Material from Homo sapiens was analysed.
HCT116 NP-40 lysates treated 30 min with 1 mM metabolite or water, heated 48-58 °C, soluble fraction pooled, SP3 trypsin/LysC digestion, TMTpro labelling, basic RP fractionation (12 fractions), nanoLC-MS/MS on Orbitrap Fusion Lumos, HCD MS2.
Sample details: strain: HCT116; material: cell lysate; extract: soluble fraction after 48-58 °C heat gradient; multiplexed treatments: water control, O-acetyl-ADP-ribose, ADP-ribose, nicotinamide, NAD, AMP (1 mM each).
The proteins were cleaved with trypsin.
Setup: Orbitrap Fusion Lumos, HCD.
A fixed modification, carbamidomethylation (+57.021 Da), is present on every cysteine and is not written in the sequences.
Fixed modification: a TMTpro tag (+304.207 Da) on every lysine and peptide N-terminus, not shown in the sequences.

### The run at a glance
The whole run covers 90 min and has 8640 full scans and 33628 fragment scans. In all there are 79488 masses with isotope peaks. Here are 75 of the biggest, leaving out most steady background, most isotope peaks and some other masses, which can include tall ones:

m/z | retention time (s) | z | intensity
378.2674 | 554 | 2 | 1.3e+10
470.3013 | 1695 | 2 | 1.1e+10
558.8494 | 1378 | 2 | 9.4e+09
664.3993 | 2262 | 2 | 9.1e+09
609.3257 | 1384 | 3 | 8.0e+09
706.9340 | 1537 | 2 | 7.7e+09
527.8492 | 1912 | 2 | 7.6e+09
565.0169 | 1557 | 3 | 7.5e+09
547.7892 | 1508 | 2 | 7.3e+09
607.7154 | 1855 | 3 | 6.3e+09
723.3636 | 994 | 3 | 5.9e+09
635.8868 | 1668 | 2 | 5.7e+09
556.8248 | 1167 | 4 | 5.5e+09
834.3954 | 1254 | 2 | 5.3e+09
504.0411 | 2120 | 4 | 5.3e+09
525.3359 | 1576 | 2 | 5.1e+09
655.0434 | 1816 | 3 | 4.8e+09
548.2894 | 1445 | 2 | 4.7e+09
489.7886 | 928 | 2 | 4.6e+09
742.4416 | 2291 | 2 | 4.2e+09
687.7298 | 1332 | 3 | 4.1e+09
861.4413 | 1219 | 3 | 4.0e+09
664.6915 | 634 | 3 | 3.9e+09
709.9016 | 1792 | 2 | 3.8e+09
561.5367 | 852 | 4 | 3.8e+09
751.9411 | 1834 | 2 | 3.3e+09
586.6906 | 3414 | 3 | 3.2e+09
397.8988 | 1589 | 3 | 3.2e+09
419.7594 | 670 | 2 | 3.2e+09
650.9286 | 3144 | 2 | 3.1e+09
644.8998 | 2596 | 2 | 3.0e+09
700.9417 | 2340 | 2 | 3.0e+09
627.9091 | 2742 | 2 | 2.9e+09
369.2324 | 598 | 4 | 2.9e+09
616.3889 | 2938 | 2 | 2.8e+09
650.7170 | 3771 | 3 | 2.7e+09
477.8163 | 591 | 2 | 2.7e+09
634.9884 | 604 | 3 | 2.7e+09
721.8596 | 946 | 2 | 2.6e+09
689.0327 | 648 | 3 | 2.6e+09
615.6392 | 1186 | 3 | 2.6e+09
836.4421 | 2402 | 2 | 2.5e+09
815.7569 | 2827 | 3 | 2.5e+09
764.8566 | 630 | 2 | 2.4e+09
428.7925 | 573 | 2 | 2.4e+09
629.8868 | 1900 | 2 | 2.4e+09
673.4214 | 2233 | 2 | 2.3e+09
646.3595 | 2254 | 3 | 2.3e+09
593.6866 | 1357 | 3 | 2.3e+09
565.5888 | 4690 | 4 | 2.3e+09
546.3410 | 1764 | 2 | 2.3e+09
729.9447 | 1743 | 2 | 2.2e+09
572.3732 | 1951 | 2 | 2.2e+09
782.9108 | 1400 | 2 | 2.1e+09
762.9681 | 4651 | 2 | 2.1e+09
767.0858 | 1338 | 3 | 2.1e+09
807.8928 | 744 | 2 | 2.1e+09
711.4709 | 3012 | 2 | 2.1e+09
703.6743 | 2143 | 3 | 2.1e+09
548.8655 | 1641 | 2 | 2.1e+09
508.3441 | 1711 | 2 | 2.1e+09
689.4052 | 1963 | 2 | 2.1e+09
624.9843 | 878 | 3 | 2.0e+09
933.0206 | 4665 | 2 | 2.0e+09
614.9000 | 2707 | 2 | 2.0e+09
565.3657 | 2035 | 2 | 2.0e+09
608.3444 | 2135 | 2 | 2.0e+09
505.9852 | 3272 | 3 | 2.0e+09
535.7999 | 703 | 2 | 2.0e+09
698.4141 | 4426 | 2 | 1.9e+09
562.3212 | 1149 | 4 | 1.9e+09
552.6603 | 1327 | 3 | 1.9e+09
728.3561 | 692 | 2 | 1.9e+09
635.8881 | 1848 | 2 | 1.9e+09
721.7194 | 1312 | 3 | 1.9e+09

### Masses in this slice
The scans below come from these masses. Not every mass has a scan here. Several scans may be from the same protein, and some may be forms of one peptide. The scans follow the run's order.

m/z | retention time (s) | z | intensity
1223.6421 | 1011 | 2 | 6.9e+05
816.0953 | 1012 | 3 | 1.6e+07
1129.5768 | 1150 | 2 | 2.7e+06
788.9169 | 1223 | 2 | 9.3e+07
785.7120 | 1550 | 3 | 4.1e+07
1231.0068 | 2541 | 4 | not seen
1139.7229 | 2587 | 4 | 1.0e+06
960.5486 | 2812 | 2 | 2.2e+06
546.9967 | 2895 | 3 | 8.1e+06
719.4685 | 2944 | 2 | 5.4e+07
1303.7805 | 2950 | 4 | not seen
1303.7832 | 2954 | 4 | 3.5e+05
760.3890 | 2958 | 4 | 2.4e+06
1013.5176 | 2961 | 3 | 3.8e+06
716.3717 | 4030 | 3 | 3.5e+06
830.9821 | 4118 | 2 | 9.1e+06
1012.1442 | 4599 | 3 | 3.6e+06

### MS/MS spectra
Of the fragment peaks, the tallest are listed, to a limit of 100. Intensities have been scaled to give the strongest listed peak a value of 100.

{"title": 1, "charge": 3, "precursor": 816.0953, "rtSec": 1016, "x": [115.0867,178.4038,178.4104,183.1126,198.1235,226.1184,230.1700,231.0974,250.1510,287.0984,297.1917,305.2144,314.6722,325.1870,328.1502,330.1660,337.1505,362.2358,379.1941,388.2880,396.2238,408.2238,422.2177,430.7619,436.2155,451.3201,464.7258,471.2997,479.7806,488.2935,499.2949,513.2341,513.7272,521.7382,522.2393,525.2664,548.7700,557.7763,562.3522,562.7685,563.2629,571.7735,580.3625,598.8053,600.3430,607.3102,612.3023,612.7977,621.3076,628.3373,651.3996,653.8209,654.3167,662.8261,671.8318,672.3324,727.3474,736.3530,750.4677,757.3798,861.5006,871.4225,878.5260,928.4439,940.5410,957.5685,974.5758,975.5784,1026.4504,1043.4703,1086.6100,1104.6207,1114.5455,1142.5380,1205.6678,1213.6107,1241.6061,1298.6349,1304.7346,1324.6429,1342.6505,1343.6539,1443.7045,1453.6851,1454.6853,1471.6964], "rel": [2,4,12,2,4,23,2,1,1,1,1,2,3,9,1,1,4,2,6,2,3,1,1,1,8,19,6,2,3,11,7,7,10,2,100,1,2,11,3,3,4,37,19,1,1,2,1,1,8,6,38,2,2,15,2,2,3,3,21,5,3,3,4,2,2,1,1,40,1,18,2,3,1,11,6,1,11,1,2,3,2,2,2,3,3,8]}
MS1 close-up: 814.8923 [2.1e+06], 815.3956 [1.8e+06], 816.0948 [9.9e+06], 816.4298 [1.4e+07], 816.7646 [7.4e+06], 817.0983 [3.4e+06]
Assignment: GHEENGDVVTEPQVAEK (prob. 99%)
From: ATP-binding cassette sub-family F member 2 (ABCF2, Q9UG63)
Peak identities:
y1 451.3201
y2 580.3625
y3 651.3996
y4 750.4677
y5 878.5260
y6 975.5784
y6++ 488.2935
y7 1104.6207
y8 1205.6678
y9 1304.7346
b1 362.2358
b2 499.2949
b2++ 250.1510
b3 628.3373
b3++ 314.6722
b4 757.3798
b4++ 379.1941
b5 871.4225
b5++ 436.2155
b6 928.4439
b6++ 464.7258
b7 1043.4703
b7++ 522.2393
b8 1142.5380
b8++ 571.7735
b9 1241.6061
b9++ 621.3076
b10 1342.6505
b10++ 671.8318
b11 1471.6964
b11++ 736.3530
y2-H2O 562.3522
y5-NH3 861.5006
y5-H2O++ 430.7619
y6-H2O 957.5685
y6-NH3++ 479.7806
y7-H2O 1086.6100
b7-NH3 1026.4504
b7-H2O++ 513.2341
b7-NH3++ 513.7272
b8-H2O++ 562.7685
b8-NH3++ 563.2629
b9-H2O++ 612.3023
b9-NH3++ 612.7977
b10-H2O 1324.6429
b10-H2O++ 662.8261
b11-H2O 1453.6851
b11-H2O++ 727.3474
a2 471.2997
a3 600.3430
a8 1114.5455
a9 1213.6107
a11 1443.7045
internal PQ-CO 198.1235
internal PQ 226.1184
internal TE 231.0974
internal NGD 287.0984
internal PQV 325.1870
internal TEP 328.1502
internal VTE 330.1660
internal PQVA 396.2238
internal PQVAE 525.2664
tag ion 305.2144
b10++ M+1 672.3324
b10 M+1 1343.6539
b11-H2O M+1 1454.6853

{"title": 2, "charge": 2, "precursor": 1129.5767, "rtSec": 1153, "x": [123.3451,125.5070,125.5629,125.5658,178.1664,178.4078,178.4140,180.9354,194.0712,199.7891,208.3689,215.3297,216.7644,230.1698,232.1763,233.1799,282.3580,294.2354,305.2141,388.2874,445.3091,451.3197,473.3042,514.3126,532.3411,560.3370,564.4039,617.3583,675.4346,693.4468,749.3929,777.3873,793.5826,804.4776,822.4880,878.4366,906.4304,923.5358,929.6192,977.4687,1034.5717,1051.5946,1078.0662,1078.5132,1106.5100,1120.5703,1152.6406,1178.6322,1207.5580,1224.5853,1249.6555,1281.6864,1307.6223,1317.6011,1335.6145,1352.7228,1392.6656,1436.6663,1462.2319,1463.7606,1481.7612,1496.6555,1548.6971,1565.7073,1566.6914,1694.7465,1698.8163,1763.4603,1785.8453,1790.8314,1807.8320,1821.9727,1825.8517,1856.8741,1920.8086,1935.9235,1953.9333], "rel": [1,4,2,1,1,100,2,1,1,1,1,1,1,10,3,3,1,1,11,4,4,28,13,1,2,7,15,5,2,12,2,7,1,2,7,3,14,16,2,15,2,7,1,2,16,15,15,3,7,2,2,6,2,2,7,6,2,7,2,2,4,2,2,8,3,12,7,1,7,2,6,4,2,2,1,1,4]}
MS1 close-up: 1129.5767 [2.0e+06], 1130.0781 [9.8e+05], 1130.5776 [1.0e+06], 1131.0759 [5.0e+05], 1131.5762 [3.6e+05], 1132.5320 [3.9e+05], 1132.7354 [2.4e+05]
Assignment: PASGCEAETQTEELK (prob. 99%)
From: Cation-independent mannose-6-phosphate receptor (IGF2R, P11717)
Peak identities:
y1 451.3197
y2 564.4039
y3 693.4468
y4 822.4880
y5 923.5358
y6 1051.5946
y7 1152.6406
y8 1281.6864
y9 1352.7228
y10 1481.7612
y12 1698.8163
y13 1785.8453
y14 1856.8741
b2 473.3042
b3 560.3370
b4 617.3583
b5 777.3873
b6 906.4304
b7 977.4687
b8 1106.5100
b9 1207.5580
b10 1335.6145
b11 1436.6663
b12 1565.7073
b13 1694.7465
b14 1807.8320
y3-H2O 675.4346
y4-H2O 804.4776
y6-NH3 1034.5717
y10-H2O 1463.7606
b10-H2O 1317.6011
a2 445.3091
a3 532.3411
a5 749.3929
a6 878.4366
a8 1078.5132
a10 1307.6223
p-H2O++ 1120.5703
tag ion 305.2141

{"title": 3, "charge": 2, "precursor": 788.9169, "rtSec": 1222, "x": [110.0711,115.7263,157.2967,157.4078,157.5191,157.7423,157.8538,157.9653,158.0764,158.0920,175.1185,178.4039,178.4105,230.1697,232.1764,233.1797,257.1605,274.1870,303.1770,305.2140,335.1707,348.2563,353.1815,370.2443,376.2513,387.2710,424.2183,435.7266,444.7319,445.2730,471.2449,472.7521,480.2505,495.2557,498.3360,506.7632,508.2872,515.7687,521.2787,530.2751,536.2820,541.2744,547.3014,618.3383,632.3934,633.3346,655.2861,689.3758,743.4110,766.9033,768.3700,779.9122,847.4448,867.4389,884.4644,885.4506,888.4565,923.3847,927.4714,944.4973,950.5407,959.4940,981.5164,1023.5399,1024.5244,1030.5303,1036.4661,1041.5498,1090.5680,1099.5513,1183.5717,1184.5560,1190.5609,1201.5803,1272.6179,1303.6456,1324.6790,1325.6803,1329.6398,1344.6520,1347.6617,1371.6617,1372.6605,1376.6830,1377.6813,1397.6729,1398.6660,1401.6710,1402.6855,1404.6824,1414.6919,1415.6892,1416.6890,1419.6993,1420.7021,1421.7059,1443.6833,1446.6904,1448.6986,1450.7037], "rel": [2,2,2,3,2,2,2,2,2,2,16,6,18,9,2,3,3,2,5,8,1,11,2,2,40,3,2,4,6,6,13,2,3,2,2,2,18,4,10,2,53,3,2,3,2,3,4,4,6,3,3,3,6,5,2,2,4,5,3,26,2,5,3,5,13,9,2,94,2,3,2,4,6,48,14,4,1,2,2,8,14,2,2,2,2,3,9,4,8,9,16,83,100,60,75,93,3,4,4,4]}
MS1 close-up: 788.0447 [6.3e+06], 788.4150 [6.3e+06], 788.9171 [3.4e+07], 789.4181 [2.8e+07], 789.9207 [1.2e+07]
Assignment: ACPPGTAACLVR (prob. 99%)
From: Cation-independent mannose-6-phosphate receptor (IGF2R, P11717)
Peak identities:
y1 175.1185
y2 274.1870
y3 387.2710
y4 547.3014
y5 618.3383
y6 689.3758
y8 847.4448
y9 944.4973
y9++ 472.7521
y10 1041.5498
y10++ 521.2787
y11 1201.5803
b1 376.2513
b2 536.2820
b3 633.3346
b6 888.4565
b7 959.4940
b8 1030.5303
b9 1190.5609
b10 1303.6456
y1-NH3 158.0920
y2-NH3 257.1605
y3-NH3 370.2443
y4-NH3 530.2751
y9-NH3 927.4714
y10-H2O 1023.5399
y10-NH3 1024.5244
y11-H2O 1183.5717
y11-NH3 1184.5560
a1 348.2563
a2 508.2872
p-H2O++ 779.9122
internal PPGT 353.1815
internal PPGTA 424.2183
internal PPGTAA 495.2557
tag ion 305.2140

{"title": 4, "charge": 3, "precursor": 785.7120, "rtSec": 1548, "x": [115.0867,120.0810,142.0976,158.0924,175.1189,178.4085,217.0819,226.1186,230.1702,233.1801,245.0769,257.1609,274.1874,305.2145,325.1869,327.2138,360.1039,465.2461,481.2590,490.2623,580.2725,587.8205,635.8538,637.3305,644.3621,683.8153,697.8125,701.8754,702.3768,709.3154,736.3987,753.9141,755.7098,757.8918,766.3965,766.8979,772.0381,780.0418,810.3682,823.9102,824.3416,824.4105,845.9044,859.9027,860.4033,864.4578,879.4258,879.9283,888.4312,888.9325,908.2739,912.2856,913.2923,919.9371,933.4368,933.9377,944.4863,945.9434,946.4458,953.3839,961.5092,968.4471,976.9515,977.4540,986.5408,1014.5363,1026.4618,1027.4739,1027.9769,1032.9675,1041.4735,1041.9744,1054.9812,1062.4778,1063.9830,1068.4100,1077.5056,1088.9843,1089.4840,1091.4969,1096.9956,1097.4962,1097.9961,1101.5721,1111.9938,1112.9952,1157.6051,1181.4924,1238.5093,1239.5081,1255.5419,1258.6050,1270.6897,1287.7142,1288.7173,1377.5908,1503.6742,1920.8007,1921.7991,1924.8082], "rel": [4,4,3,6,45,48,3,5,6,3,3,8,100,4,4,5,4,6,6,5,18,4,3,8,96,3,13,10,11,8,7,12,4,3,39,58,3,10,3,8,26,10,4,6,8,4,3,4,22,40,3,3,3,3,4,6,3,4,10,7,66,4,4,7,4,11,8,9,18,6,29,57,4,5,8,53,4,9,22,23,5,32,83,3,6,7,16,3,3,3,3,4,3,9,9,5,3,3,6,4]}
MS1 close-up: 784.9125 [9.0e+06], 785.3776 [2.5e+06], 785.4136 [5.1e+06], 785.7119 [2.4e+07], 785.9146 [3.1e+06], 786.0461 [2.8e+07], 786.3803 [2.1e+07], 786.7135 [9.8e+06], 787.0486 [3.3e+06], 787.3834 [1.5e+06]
Assignment: CDEDEDIGRPQVFSEVR (prob. 99%)
From: Cation-independent mannose-6-phosphate receptor (IGF2R, P11717)
Peak identities:
y1 175.1189
y2 274.1874
y4 490.2623
y5 637.3305
y6 736.3987
y7 864.4578
y8 961.5092
y8++ 481.2590
y10++ 587.8205
y11 1287.7142
y11++ 644.3621
y12++ 701.8754
y13++ 766.3965
y14++ 823.9102
y15++ 888.4312
y16++ 945.9434
b1 465.2461
b2 580.2725
b3 709.3154
b4 824.3416
b5 953.3839
b6 1068.4100
b7 1181.4924
b8 1238.5093
b9++ 697.8125
b11++ 810.3682
b12++ 859.9027
b13++ 933.4368
b14++ 976.9515
b15++ 1041.4735
y1-NH3 158.0924
y2-NH3 257.1609
y8-NH3 944.4863
y10-NH3 1157.6051
y11-NH3 1270.6897
y11-NH3++ 635.8538
y15-H2O++ 879.4258
b9-NH3 1377.5908
b14-NH3++ 968.4471
b15-NH3++ 1032.9675
p-NH3+++ 780.0418
internal SE 217.0819
internal PQ 226.1186
internal DE 245.0769
internal PQV 325.1869
internal IGR 327.2138
internal DED 360.1039
imm. F 120.0810
tag ion 305.2145
y12++ M+1 702.3768
y13++ M+1 766.8979
y14++ M+1 824.4105
b12++ M+1 860.4033
y15-H2O++ M+1 879.9283
y15++ M+1 888.9325
b13++ M+1 933.9377
y16++ M+1 946.4458
b14++ M+1 977.4540
b15++ M+1 1041.9744
b8 M+1 1239.5081
y11 M+1 1288.7173

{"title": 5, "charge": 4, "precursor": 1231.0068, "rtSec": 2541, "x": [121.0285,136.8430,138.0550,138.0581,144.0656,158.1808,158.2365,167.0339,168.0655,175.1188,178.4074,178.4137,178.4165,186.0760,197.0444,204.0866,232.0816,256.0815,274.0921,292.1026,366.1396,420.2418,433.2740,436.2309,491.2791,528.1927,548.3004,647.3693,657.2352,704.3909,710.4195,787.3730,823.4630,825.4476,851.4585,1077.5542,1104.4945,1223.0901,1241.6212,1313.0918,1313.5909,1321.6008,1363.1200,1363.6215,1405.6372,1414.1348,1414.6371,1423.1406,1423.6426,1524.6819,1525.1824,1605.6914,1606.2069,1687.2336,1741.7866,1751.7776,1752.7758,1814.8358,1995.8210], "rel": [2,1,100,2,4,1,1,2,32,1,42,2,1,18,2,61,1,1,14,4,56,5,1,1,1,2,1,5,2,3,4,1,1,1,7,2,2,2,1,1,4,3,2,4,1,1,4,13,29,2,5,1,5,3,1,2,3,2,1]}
Assignment: DAGVGFPEYQEEDN[Glycan:HexNAc5Hex6NeuAc1]STYNFR (prob. 90%)
From: Cation-independent mannose-6-phosphate receptor (IGF2R, P11717)
Peak identities:
y1 175.1188
y3 436.2309
y6 787.3730
y16 1995.8210
b1 420.2418
b2 491.2791
b3 548.3004
b4 647.3693
b5 704.3909
b6 851.4585
b8 1077.5542
b13 1741.7866
a6 823.4630
HexNAc fragment 138.0550
HexNAc fragment 144.0656
HexNAc-2H2O 168.0655
HexNAc-H2O 186.0760
HexNAc 204.0866
NeuAc-H2O 274.0921
NeuAc 292.1026
HexHexNAc 366.1396
Hex2HexNAc 528.1927
HexHexNAcNeuAc 657.2352
Y0++ 1321.6008
Y1++ 1423.1406
Y2++ 1524.6819
Y1++ M+1 1423.6426
Y2++ M+1 1525.1824

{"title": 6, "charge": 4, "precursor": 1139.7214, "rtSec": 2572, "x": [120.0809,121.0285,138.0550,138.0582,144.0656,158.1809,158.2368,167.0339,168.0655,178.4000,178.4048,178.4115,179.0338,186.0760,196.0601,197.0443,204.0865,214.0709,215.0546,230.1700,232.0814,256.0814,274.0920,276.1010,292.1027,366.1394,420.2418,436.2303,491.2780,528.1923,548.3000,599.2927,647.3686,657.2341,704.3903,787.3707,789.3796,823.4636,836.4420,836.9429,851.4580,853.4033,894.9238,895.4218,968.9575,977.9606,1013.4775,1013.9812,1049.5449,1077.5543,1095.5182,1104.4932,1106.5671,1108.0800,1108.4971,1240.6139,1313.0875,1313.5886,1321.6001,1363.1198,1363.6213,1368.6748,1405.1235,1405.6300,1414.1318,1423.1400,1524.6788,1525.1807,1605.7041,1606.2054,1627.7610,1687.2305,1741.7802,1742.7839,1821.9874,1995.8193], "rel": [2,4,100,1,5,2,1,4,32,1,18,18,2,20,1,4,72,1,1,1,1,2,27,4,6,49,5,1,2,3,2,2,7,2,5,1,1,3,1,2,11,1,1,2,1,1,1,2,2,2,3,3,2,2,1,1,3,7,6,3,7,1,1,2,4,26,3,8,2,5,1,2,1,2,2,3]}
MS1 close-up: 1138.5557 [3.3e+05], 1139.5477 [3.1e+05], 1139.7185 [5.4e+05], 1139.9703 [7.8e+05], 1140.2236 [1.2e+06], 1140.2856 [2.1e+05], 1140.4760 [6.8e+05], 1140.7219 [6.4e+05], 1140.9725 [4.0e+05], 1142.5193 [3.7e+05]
Assignment: DAGVGFPEYQEEDN[Glycan:HexNAc4Hex5NeuAc1]STYNFR (prob. 90%)
From: Cation-independent mannose-6-phosphate receptor (IGF2R, P11717)
Peak identities:
y3 436.2303
y4 599.2927
y6 787.3707
y16 1995.8193
b1 420.2418
b2 491.2780
b3 548.3000
b4 647.3686
b5 704.3903
b6 851.4580
b8 1077.5543
b9 1240.6139
b10 1368.6748
b13 1741.7802
a6 823.4636
HexNAc fragment 138.0550
HexNAc fragment 144.0656
HexNAc-2H2O 168.0655
HexNAc-H2O 186.0760
HexNAc 204.0865
NeuAc-H2O 274.0920
NeuAc 292.1027
HexHexNAc 366.1394
Hex2HexNAc 528.1923
HexHexNAcNeuAc 657.2341
Y0++ 1321.6001
Y1++ 1423.1400
Y2++ 1524.6788
Y3++ 1605.7041
imm. F 120.0809
Y2++ M+1 1525.1807
Y3++ M+1 1606.2054
b13 M+1 1742.7839

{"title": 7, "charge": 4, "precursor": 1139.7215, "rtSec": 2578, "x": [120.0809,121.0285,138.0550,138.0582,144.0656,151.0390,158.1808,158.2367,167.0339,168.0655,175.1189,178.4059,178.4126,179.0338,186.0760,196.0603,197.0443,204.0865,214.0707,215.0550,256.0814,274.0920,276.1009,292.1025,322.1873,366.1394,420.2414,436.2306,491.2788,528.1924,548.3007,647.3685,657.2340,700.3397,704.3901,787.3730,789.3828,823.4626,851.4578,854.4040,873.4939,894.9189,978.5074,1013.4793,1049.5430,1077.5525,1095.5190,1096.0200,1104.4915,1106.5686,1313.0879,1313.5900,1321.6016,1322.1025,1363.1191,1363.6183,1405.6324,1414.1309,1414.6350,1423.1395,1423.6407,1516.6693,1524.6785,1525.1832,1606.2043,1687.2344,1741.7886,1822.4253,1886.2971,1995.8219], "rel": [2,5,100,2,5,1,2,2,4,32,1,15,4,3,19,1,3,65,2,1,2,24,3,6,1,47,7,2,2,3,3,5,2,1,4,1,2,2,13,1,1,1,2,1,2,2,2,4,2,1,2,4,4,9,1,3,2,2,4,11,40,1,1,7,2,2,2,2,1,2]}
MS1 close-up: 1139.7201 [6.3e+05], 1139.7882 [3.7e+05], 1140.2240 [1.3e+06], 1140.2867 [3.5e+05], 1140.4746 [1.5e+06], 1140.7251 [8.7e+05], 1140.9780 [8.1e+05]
Assignment: DAGVGFPEYQEEDN[Glycan:HexNAc4Hex5NeuAc1]STYNFR (prob. 90%)
From: Cation-independent mannose-6-phosphate receptor (IGF2R, P11717)
Peak identities:
y1 175.1189
y2 322.1873
y3 436.2306
y5 700.3397
y6 787.3730
y16 1995.8219
b1 420.2414
b2 491.2788
b3 548.3007
b4 647.3685
b5 704.3901
b6 851.4578
b8 1077.5525
b13 1741.7886
a6 823.4626
HexNAc fragment 138.0550
HexNAc fragment 144.0656
HexNAc-2H2O 168.0655
HexNAc-H2O 186.0760
HexNAc 204.0865
NeuAc-H2O 274.0920
NeuAc 292.1025
HexHexNAc 366.1394
Hex2HexNAc 528.1924
HexHexNAcNeuAc 657.2340
Y0++ 1321.6016
Y1++ 1423.1395
Y2++ 1524.6785
imm. F 120.0809
Y0++ M+1 1322.1025

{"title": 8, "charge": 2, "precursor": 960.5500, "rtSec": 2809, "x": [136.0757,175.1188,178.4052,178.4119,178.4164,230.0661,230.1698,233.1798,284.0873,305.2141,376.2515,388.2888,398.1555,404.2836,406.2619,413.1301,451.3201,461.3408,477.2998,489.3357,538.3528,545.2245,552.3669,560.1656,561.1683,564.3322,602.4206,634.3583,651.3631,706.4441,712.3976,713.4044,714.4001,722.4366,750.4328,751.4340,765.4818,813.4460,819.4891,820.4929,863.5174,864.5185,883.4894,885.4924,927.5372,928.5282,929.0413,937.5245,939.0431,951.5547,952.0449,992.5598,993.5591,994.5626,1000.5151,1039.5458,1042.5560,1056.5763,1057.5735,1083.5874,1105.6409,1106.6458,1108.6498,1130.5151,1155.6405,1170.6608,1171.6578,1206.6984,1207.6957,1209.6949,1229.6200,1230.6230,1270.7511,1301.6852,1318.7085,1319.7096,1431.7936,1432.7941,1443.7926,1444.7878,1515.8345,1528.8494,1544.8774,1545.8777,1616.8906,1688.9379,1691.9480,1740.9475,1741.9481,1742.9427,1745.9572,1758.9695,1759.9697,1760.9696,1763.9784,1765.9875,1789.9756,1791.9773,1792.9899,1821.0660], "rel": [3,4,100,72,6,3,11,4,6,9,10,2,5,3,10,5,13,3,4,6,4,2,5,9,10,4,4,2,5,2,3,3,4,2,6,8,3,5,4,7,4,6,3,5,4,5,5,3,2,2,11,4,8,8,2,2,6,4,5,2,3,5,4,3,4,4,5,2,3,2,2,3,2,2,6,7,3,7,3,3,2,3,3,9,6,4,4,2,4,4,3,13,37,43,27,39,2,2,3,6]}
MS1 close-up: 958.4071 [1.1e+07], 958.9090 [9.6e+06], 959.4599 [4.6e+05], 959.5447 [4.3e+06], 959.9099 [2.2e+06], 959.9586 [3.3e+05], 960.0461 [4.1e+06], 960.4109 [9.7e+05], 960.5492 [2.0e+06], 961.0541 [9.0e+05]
Assignment: TASSVIELTCTK at M+2 (prob. 90%)
From: Cation-independent mannose-6-phosphate receptor (IGF2R, P11717)
Peak identities:
y1 451.3201
y2 552.3669
y3 712.3976
y4 813.4460
b1 406.2619
b2 477.2998
b3 564.3322
b4 651.3631
b5 750.4328
b6 863.5174
b7 992.5598
b8 1105.6409
b9 1206.6984
a5 722.4366
tag ion 305.2141
y3 M+1 713.4044
b5 M+1 751.4340
b6 M+1 864.5185
b7 M+1 993.5591
b7 M+2 994.5626
b8 M+1 1106.6458
b9 M+1 1207.6957

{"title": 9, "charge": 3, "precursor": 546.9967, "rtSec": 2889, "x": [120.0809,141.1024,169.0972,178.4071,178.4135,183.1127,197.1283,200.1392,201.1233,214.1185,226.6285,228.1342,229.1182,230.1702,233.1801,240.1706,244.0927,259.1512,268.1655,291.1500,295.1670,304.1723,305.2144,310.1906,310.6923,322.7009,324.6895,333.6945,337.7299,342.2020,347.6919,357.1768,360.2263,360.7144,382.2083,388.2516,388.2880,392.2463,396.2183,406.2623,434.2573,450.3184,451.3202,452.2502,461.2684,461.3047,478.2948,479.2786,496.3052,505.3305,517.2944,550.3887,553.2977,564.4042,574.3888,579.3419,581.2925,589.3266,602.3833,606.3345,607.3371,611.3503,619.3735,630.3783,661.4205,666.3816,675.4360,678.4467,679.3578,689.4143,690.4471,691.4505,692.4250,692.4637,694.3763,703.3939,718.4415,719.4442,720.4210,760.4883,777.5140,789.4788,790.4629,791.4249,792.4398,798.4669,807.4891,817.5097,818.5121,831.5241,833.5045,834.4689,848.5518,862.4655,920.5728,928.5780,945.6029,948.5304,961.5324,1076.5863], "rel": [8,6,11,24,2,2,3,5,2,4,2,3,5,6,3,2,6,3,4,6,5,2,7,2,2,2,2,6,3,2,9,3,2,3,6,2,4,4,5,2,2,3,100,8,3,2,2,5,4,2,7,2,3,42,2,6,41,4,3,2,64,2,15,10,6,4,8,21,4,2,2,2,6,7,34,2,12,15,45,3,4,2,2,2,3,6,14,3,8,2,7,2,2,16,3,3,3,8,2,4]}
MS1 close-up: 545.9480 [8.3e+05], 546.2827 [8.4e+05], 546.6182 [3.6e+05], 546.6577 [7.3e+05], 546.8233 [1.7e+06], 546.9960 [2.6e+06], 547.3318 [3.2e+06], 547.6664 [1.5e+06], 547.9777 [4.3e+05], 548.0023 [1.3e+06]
Assignment: M[Oxidation]ELPAVNLK (prob. 99%)
From: Type-1 angiotensin II receptor-associated protein (AGTRAP, Q6RW13)
Peak identities:
y1 451.3202
y2 564.4042
y3 678.4467
y4 777.5140
y5 848.5518
y6 945.6029
b1 452.2502
b2 581.2925
b3 694.3763
b4 791.4249
b5 862.4655
b6 961.5324
y3-NH3 661.4205
y4-NH3 760.4883
y5-NH3 831.5241
y6-NH3 928.5780
b2-CH4SO 517.2944
b3-CH4SO 630.3783
b5-CH4SO 798.4669
a2 553.2977
a3 666.3816
a5 834.4689
internal PAV 268.1655
internal PAVN 382.2083
tag ion 305.2144

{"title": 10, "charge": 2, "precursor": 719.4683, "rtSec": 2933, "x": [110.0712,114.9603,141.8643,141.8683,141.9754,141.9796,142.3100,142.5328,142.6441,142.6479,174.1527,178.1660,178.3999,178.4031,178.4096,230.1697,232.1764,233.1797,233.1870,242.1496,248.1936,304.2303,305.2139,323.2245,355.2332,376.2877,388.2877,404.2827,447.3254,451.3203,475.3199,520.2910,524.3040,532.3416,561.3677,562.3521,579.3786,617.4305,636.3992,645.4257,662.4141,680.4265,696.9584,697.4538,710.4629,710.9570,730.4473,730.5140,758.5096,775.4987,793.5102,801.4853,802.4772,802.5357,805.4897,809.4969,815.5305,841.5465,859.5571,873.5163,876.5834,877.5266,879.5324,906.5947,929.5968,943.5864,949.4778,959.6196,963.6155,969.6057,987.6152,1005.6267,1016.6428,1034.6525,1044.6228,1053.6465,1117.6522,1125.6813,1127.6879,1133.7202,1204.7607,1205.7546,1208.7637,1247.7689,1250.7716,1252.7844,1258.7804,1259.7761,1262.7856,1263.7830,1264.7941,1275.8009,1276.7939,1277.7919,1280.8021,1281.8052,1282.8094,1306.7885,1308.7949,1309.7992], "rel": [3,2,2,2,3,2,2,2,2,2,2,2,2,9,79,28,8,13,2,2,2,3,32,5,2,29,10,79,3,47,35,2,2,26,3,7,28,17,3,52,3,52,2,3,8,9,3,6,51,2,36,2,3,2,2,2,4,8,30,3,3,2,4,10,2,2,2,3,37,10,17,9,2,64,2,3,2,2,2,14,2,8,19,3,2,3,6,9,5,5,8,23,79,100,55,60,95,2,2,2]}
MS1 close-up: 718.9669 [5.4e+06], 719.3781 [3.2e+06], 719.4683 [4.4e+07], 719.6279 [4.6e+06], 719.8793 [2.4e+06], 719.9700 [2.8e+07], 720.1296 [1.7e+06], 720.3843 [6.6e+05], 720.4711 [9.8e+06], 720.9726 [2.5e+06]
Assignment: VAGLLTQK (prob. 99%)
From: Cation-independent mannose-6-phosphate receptor (IGF2R, P11717)
Peak identities:
y1 451.3203
y2 579.3786
y3 680.4265
y4 793.5102
y5 906.5947
y6 963.6155
y7 1034.6525
b1 404.2827
b2 475.3199
b3 532.3416
b4 645.4257
b5 758.5096
b6 859.5571
b7 987.6152
y2-H2O 561.3677
y2-NH3 562.3521
y3-H2O 662.4141
y4-H2O 775.4987
y7-H2O 1016.6428
b6-H2O 841.5465
b7-H2O 969.6057
a1 376.2877
a2 447.3254
a4 617.4305
a5 730.5140
a7 959.6196
p-H2O++ 710.4629
p-NH3++ 710.9570
internal AGL 242.1496
internal AGLL 355.2332
tag ion 305.2139

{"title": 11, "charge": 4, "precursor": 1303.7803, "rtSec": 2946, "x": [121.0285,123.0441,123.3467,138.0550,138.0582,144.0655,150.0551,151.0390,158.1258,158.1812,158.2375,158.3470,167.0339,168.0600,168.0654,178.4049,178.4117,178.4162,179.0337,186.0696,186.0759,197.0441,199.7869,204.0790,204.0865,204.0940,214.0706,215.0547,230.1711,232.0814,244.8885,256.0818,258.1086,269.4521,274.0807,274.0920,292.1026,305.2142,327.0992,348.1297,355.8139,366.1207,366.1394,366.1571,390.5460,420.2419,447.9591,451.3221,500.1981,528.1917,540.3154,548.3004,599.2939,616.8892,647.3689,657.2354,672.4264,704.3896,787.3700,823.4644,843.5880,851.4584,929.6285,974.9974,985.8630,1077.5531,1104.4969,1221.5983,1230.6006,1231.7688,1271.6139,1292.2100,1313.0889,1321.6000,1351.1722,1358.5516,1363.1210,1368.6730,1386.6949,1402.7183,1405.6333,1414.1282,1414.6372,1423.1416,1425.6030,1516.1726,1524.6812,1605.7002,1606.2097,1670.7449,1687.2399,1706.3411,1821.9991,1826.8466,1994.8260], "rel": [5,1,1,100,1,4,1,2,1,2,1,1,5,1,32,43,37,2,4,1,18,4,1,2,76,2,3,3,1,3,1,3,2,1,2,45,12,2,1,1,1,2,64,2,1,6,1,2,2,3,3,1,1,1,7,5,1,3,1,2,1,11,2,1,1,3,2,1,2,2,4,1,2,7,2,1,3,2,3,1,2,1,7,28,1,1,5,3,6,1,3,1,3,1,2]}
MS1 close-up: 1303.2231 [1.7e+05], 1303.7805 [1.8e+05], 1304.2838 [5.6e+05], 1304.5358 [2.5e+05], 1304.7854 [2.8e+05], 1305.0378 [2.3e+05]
Assignment: DAGVGFPEYQEEDN[Glycan:HexNAc5Hex6NeuAc2]STYNFR (prob. 90%)
From: Cation-independent mannose-6-phosphate receptor (IGF2R, P11717)
Peak identities:
y4 599.2939
y6 787.3700
b1 420.2419
b3 548.3004
b4 647.3689
b5 704.3896
b6 851.4584
b8 1077.5531
b10 1368.6730
a6 823.4644
HexNAc fragment 138.0550
HexNAc fragment 144.0655
HexNAc-2H2O 168.0654
HexNAc-H2O 186.0759
HexNAc 204.0865
NeuAc-H2O 274.0920
NeuAc 292.1026
HexHexNAc 366.1394
Hex2HexNAc 528.1917
HexHexNAcNeuAc 657.2354
Y0++ 1321.6000
Y1++ 1423.1416
Y2++ 1524.6812
Y3++ 1605.7002
internal QE 258.1086
tag ion 305.2142
Y3++ M+1 1606.2097

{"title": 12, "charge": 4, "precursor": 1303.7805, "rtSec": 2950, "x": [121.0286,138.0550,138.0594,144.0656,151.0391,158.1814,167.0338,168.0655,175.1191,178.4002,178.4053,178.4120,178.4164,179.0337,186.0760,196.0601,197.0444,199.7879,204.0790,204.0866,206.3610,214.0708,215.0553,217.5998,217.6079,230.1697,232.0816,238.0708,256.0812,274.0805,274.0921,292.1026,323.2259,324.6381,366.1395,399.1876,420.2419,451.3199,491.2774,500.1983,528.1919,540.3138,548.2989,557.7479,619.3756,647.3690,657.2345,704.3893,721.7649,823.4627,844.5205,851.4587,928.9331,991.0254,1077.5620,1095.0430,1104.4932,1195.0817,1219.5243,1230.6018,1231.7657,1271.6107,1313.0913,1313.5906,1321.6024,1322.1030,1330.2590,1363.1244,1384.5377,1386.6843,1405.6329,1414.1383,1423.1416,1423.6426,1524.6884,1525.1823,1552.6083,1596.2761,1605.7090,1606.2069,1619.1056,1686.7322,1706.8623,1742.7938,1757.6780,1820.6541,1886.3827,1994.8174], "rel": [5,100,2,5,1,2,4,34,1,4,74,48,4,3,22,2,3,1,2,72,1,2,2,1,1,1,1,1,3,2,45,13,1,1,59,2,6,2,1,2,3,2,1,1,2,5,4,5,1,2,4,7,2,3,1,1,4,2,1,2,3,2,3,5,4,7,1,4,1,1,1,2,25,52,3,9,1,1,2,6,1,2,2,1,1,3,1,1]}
Assignment: DAGVGFPEYQEEDN[Glycan:HexNAc5Hex6NeuAc2]STYNFR (prob. 90%)
From: Cation-independent mannose-6-phosphate receptor (IGF2R, P11717)
Peak identities:
y1 175.1191
b1 420.2419
b2 491.2774
b3 548.2989
b4 647.3690
b5 704.3893
b6 851.4587
b8 1077.5620
a4 619.3756
a6 823.4627
HexNAc fragment 138.0550
HexNAc fragment 144.0656
HexNAc-2H2O 168.0655
HexNAc-H2O 186.0760
HexNAc 204.0866
NeuAc-H2O 274.0921
NeuAc 292.1026
HexHexNAc 366.1395
Hex2HexNAc 528.1919
HexHexNAcNeuAc 657.2345
Y0++ 1321.6024
Y1++ 1423.1416
Y2++ 1524.6884
Y3++ 1605.7090
Y4++ 1686.7322
Y0++ M+1 1322.1030
Y1++ M+1 1423.6426
Y2++ M+1 1525.1823
Y3++ M+1 1606.2069

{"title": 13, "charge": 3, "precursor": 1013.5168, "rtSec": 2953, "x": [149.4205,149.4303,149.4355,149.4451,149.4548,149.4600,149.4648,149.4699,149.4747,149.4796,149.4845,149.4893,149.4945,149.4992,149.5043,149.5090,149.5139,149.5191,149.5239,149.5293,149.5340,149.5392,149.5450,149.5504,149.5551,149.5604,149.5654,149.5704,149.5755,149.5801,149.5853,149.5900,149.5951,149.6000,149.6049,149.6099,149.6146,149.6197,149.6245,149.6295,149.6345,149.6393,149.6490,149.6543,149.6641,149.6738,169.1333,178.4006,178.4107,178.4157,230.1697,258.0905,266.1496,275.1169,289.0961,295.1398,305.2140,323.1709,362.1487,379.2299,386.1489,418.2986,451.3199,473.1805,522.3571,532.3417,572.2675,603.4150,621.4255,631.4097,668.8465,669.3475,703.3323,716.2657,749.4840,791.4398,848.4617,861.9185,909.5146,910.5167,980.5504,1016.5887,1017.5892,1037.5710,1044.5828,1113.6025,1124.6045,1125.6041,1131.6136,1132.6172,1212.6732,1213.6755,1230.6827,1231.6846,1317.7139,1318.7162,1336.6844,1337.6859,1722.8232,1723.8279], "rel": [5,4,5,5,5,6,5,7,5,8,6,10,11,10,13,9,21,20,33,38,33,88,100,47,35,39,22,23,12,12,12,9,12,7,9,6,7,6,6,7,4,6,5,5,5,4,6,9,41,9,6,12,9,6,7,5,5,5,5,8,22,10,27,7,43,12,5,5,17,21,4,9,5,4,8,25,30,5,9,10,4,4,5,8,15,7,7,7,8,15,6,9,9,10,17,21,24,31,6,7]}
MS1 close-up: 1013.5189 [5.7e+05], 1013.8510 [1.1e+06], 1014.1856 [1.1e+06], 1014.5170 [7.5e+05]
Assignment: INVCGPVSVSPCQPDSGACQVAK (prob. 99%)
From: Cation-independent mannose-6-phosphate receptor (IGF2R, P11717)
Peak identities:
y1 451.3199
y2 522.3571
y3 621.4255
y4 749.4840
y5 909.5146
y6 980.5504
y7 1037.5710
y8 1124.6045
y10 1336.6844
y10++ 668.8465
b1 418.2986
b2 532.3417
b3 631.4097
b4 791.4398
b5 848.4617
b7 1044.5828
b8 1131.6136
b9 1230.6827
b10 1317.7139
b8-H2O 1113.6025
b9-H2O 1212.6732
a3 603.4150
a7 1016.5887
internal GAC 289.0961
internal PCQ 386.1489
internal SPCQ 473.1805
tag ion 305.2140
y5 M+1 910.5167
a7 M+1 1017.5892
y8 M+1 1125.6041
b9-H2O M+1 1213.6755
b9 M+1 1231.6846
b10 M+1 1318.7162
y10 M+1 1337.6859

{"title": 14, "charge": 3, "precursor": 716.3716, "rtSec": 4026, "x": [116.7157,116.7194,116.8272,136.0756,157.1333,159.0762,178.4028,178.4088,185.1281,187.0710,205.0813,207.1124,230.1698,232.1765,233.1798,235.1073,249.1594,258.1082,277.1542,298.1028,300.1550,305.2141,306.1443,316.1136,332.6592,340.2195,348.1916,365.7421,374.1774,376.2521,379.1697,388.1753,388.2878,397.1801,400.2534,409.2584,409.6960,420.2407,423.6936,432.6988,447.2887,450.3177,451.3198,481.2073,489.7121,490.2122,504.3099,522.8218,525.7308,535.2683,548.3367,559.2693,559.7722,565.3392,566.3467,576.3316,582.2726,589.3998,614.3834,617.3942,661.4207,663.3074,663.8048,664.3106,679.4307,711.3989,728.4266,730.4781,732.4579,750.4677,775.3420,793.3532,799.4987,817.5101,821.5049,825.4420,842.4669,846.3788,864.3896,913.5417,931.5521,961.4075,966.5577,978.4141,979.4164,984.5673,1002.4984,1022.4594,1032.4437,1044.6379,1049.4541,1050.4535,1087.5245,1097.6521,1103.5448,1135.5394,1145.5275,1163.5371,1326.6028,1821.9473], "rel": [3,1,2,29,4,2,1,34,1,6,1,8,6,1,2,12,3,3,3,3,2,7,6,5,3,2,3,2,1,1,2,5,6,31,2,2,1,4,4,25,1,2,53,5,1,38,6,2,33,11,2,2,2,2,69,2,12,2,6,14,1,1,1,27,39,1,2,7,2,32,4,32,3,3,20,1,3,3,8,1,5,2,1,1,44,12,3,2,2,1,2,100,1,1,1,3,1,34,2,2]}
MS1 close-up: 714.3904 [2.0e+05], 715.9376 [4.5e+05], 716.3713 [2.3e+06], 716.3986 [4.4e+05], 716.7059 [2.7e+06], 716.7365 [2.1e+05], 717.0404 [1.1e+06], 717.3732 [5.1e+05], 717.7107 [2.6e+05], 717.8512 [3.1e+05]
Assignment: DDEEADAIYAALDK (prob. 99%)
From: Pre-mRNA-processing factor 6 (PRPF6, O94906)
Peak identities:
y1 451.3198
y2 566.3467
y3 679.4307
y3++ 340.2195
y4 750.4677
y5 821.5049
y6 984.5673
y7 1097.6521
b1 420.2407
b2 535.2683
b3 664.3106
b4 793.3532
b5 864.3896
b6 979.4164
b7 1050.4535
b8 1163.5371
b9 1326.6028
y2-H2O 548.3367
y3-H2O 661.4207
y4-H2O 732.4579
y6-H2O 966.5577
y8-NH3++ 576.3316
b4-H2O 775.3420
b5-H2O 846.3788
b6-H2O 961.4075
b7-H2O 1032.4437
b8-H2O 1145.5275
a7 1022.4594
a8 1135.5394
internal AI-CO 157.1333
internal AD-CO 159.0762
internal AI 185.1281
internal AD 187.0710
internal YA-CO 207.1124
internal YA 235.1073
internal IY-CO 249.1594
internal ADA 258.1082
internal IY 277.1542
internal EAD-H2O 298.1028
internal DAI 300.1550
internal YAA 306.1443
internal EAD 316.1136
internal AIY 348.1916
imm. Y 136.0756
tag ion 305.2141

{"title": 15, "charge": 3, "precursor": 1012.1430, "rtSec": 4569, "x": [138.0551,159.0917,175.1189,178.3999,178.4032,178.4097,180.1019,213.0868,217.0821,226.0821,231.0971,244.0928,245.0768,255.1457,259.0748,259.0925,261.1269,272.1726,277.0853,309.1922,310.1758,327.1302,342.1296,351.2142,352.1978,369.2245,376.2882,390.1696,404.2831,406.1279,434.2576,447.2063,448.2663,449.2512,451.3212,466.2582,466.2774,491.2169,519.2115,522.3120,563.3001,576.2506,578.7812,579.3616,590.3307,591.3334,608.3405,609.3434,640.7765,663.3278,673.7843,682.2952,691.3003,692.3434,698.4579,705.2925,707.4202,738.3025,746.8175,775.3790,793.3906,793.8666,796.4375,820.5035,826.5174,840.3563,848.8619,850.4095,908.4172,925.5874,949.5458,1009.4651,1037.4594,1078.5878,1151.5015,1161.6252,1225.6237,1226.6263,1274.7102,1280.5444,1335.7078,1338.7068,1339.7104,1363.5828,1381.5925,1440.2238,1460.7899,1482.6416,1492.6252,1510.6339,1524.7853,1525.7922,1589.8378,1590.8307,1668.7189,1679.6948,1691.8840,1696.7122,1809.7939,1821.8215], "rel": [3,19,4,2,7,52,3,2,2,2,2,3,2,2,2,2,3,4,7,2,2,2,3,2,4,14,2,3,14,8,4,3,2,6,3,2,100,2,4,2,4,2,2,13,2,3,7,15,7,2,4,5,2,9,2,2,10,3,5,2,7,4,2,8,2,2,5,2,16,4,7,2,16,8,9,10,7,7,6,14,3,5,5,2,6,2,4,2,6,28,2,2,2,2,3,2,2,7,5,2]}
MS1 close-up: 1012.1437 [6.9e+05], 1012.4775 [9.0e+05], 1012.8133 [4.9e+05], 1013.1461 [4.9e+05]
Assignment: EEETDENETEWLM[Oxidation]EEIQLPPPR (prob. 99%)
From: Cation-independent mannose-6-phosphate receptor (IGF2R, P11717)
Peak identities:
y1 175.1189
y2 272.1726
y3 369.2245
y4 466.2774
y5 579.3616
y6 707.4202
y7 820.5035
y8 949.5458
y9 1078.5878
y10 1225.6237
y11 1338.7068
y12 1524.7853
b1 434.2576
b2 563.3001
b3 692.3434
b4 793.3906
b5 908.4172
b6 1037.4594
b7 1151.5015
b8 1280.5444
b9 1381.5925
b10 1510.6339
b11 1696.7122
b12 1809.7939
y2-NH3 255.1457
y3-H2O 351.2142
y3-NH3 352.1978
y4-H2O 448.2663
y4-NH3 449.2512
y10-CH4SO 1161.6252
y11-CH4SO 1274.7102
y12-CH4SO 1460.7899
y13-CH4SO 1589.8378
b4-H2O 775.3790
b9-H2O 1363.5828
b10-H2O 1492.6252
b11-NH3 1679.6948
a6 1009.4651
a10 1482.6416
a11 1668.7189
internal ET-H2O 213.0868
internal TD 217.0821
internal EN-H2O 226.0821
internal ET 231.0971
internal EN 244.0928
internal DE 245.0768
internal M[Oxidation]E-H2O 259.0748
internal EE 259.0925
internal LM[Oxidation] 261.1269
internal M[Oxidation]E 277.0853
internal LM[Oxidation]E 390.1696
internal M[Oxidation]EE 406.1279
internal WLM[Oxidation] 447.2063
internal LM[Oxidation]EE 519.2115
internal EWLM[Oxidation] 576.2506
imm. W 159.0917
y10 M+1 1226.6263
y11 M+1 1339.7104
y12 M+1 1525.7922
y13-CH4SO M+1 1590.8307

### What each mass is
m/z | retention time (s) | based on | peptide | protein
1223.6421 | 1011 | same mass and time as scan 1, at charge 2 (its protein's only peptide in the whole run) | GHEENGDVVTEPQVAEK | ABCF2 (rests on one peptide)
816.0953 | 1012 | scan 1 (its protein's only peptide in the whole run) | GHEENGDVVTEPQVAEK | ABCF2 (rests on one peptide)
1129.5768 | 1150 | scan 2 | PASGCEAETQTEELK | IGF2R
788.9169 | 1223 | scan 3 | ACPPGTAACLVR | IGF2R
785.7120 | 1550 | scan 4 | CDEDEDIGRPQVFSEVR | IGF2R
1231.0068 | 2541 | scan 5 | DAGVGFPEYQEEDN[Glycan:HexNAc5Hex6NeuAc1]STYNFR | IGF2R
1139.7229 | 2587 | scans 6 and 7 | DAGVGFPEYQEEDN[Glycan:HexNAc4Hex5NeuAc1]STYNFR | IGF2R
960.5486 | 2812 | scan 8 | TASSVIELTCTK at M+2 | IGF2R
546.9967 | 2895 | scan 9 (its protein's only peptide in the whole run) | M[Oxidation]ELPAVNLK | AGTRAP (rests on one peptide)
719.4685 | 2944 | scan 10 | VAGLLTQK | IGF2R
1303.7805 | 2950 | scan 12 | DAGVGFPEYQEEDN[Glycan:HexNAc5Hex6NeuAc2]STYNFR | IGF2R
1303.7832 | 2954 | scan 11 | DAGVGFPEYQEEDN[Glycan:HexNAc5Hex6NeuAc2]STYNFR | IGF2R
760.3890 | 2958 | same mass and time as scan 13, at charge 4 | INVCGPVSVSPCQPDSGACQVAK | IGF2R
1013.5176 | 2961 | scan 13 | INVCGPVSVSPCQPDSGACQVAK | IGF2R
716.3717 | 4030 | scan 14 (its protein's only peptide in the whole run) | DDEEADAIYAALDK | PRPF6 (rests on one peptide)
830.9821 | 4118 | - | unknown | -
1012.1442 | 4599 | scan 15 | EEETDENETEWLM[Oxidation]EEIQLPPPR | IGF2R

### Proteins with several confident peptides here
- Scans 2, 3, 4, 5, 6, 7, 8, 10, 11, 12, 13 and 15: 8 peptides of Cation-independent mannose-6-phosphate receptor (IGF2R, P11717). These scans cover residues 227-238, 661-683, 734-753, 983-997, 1294-1301, 1957-1973, 2087-2098 and 2359-2380 of its 2491 residues.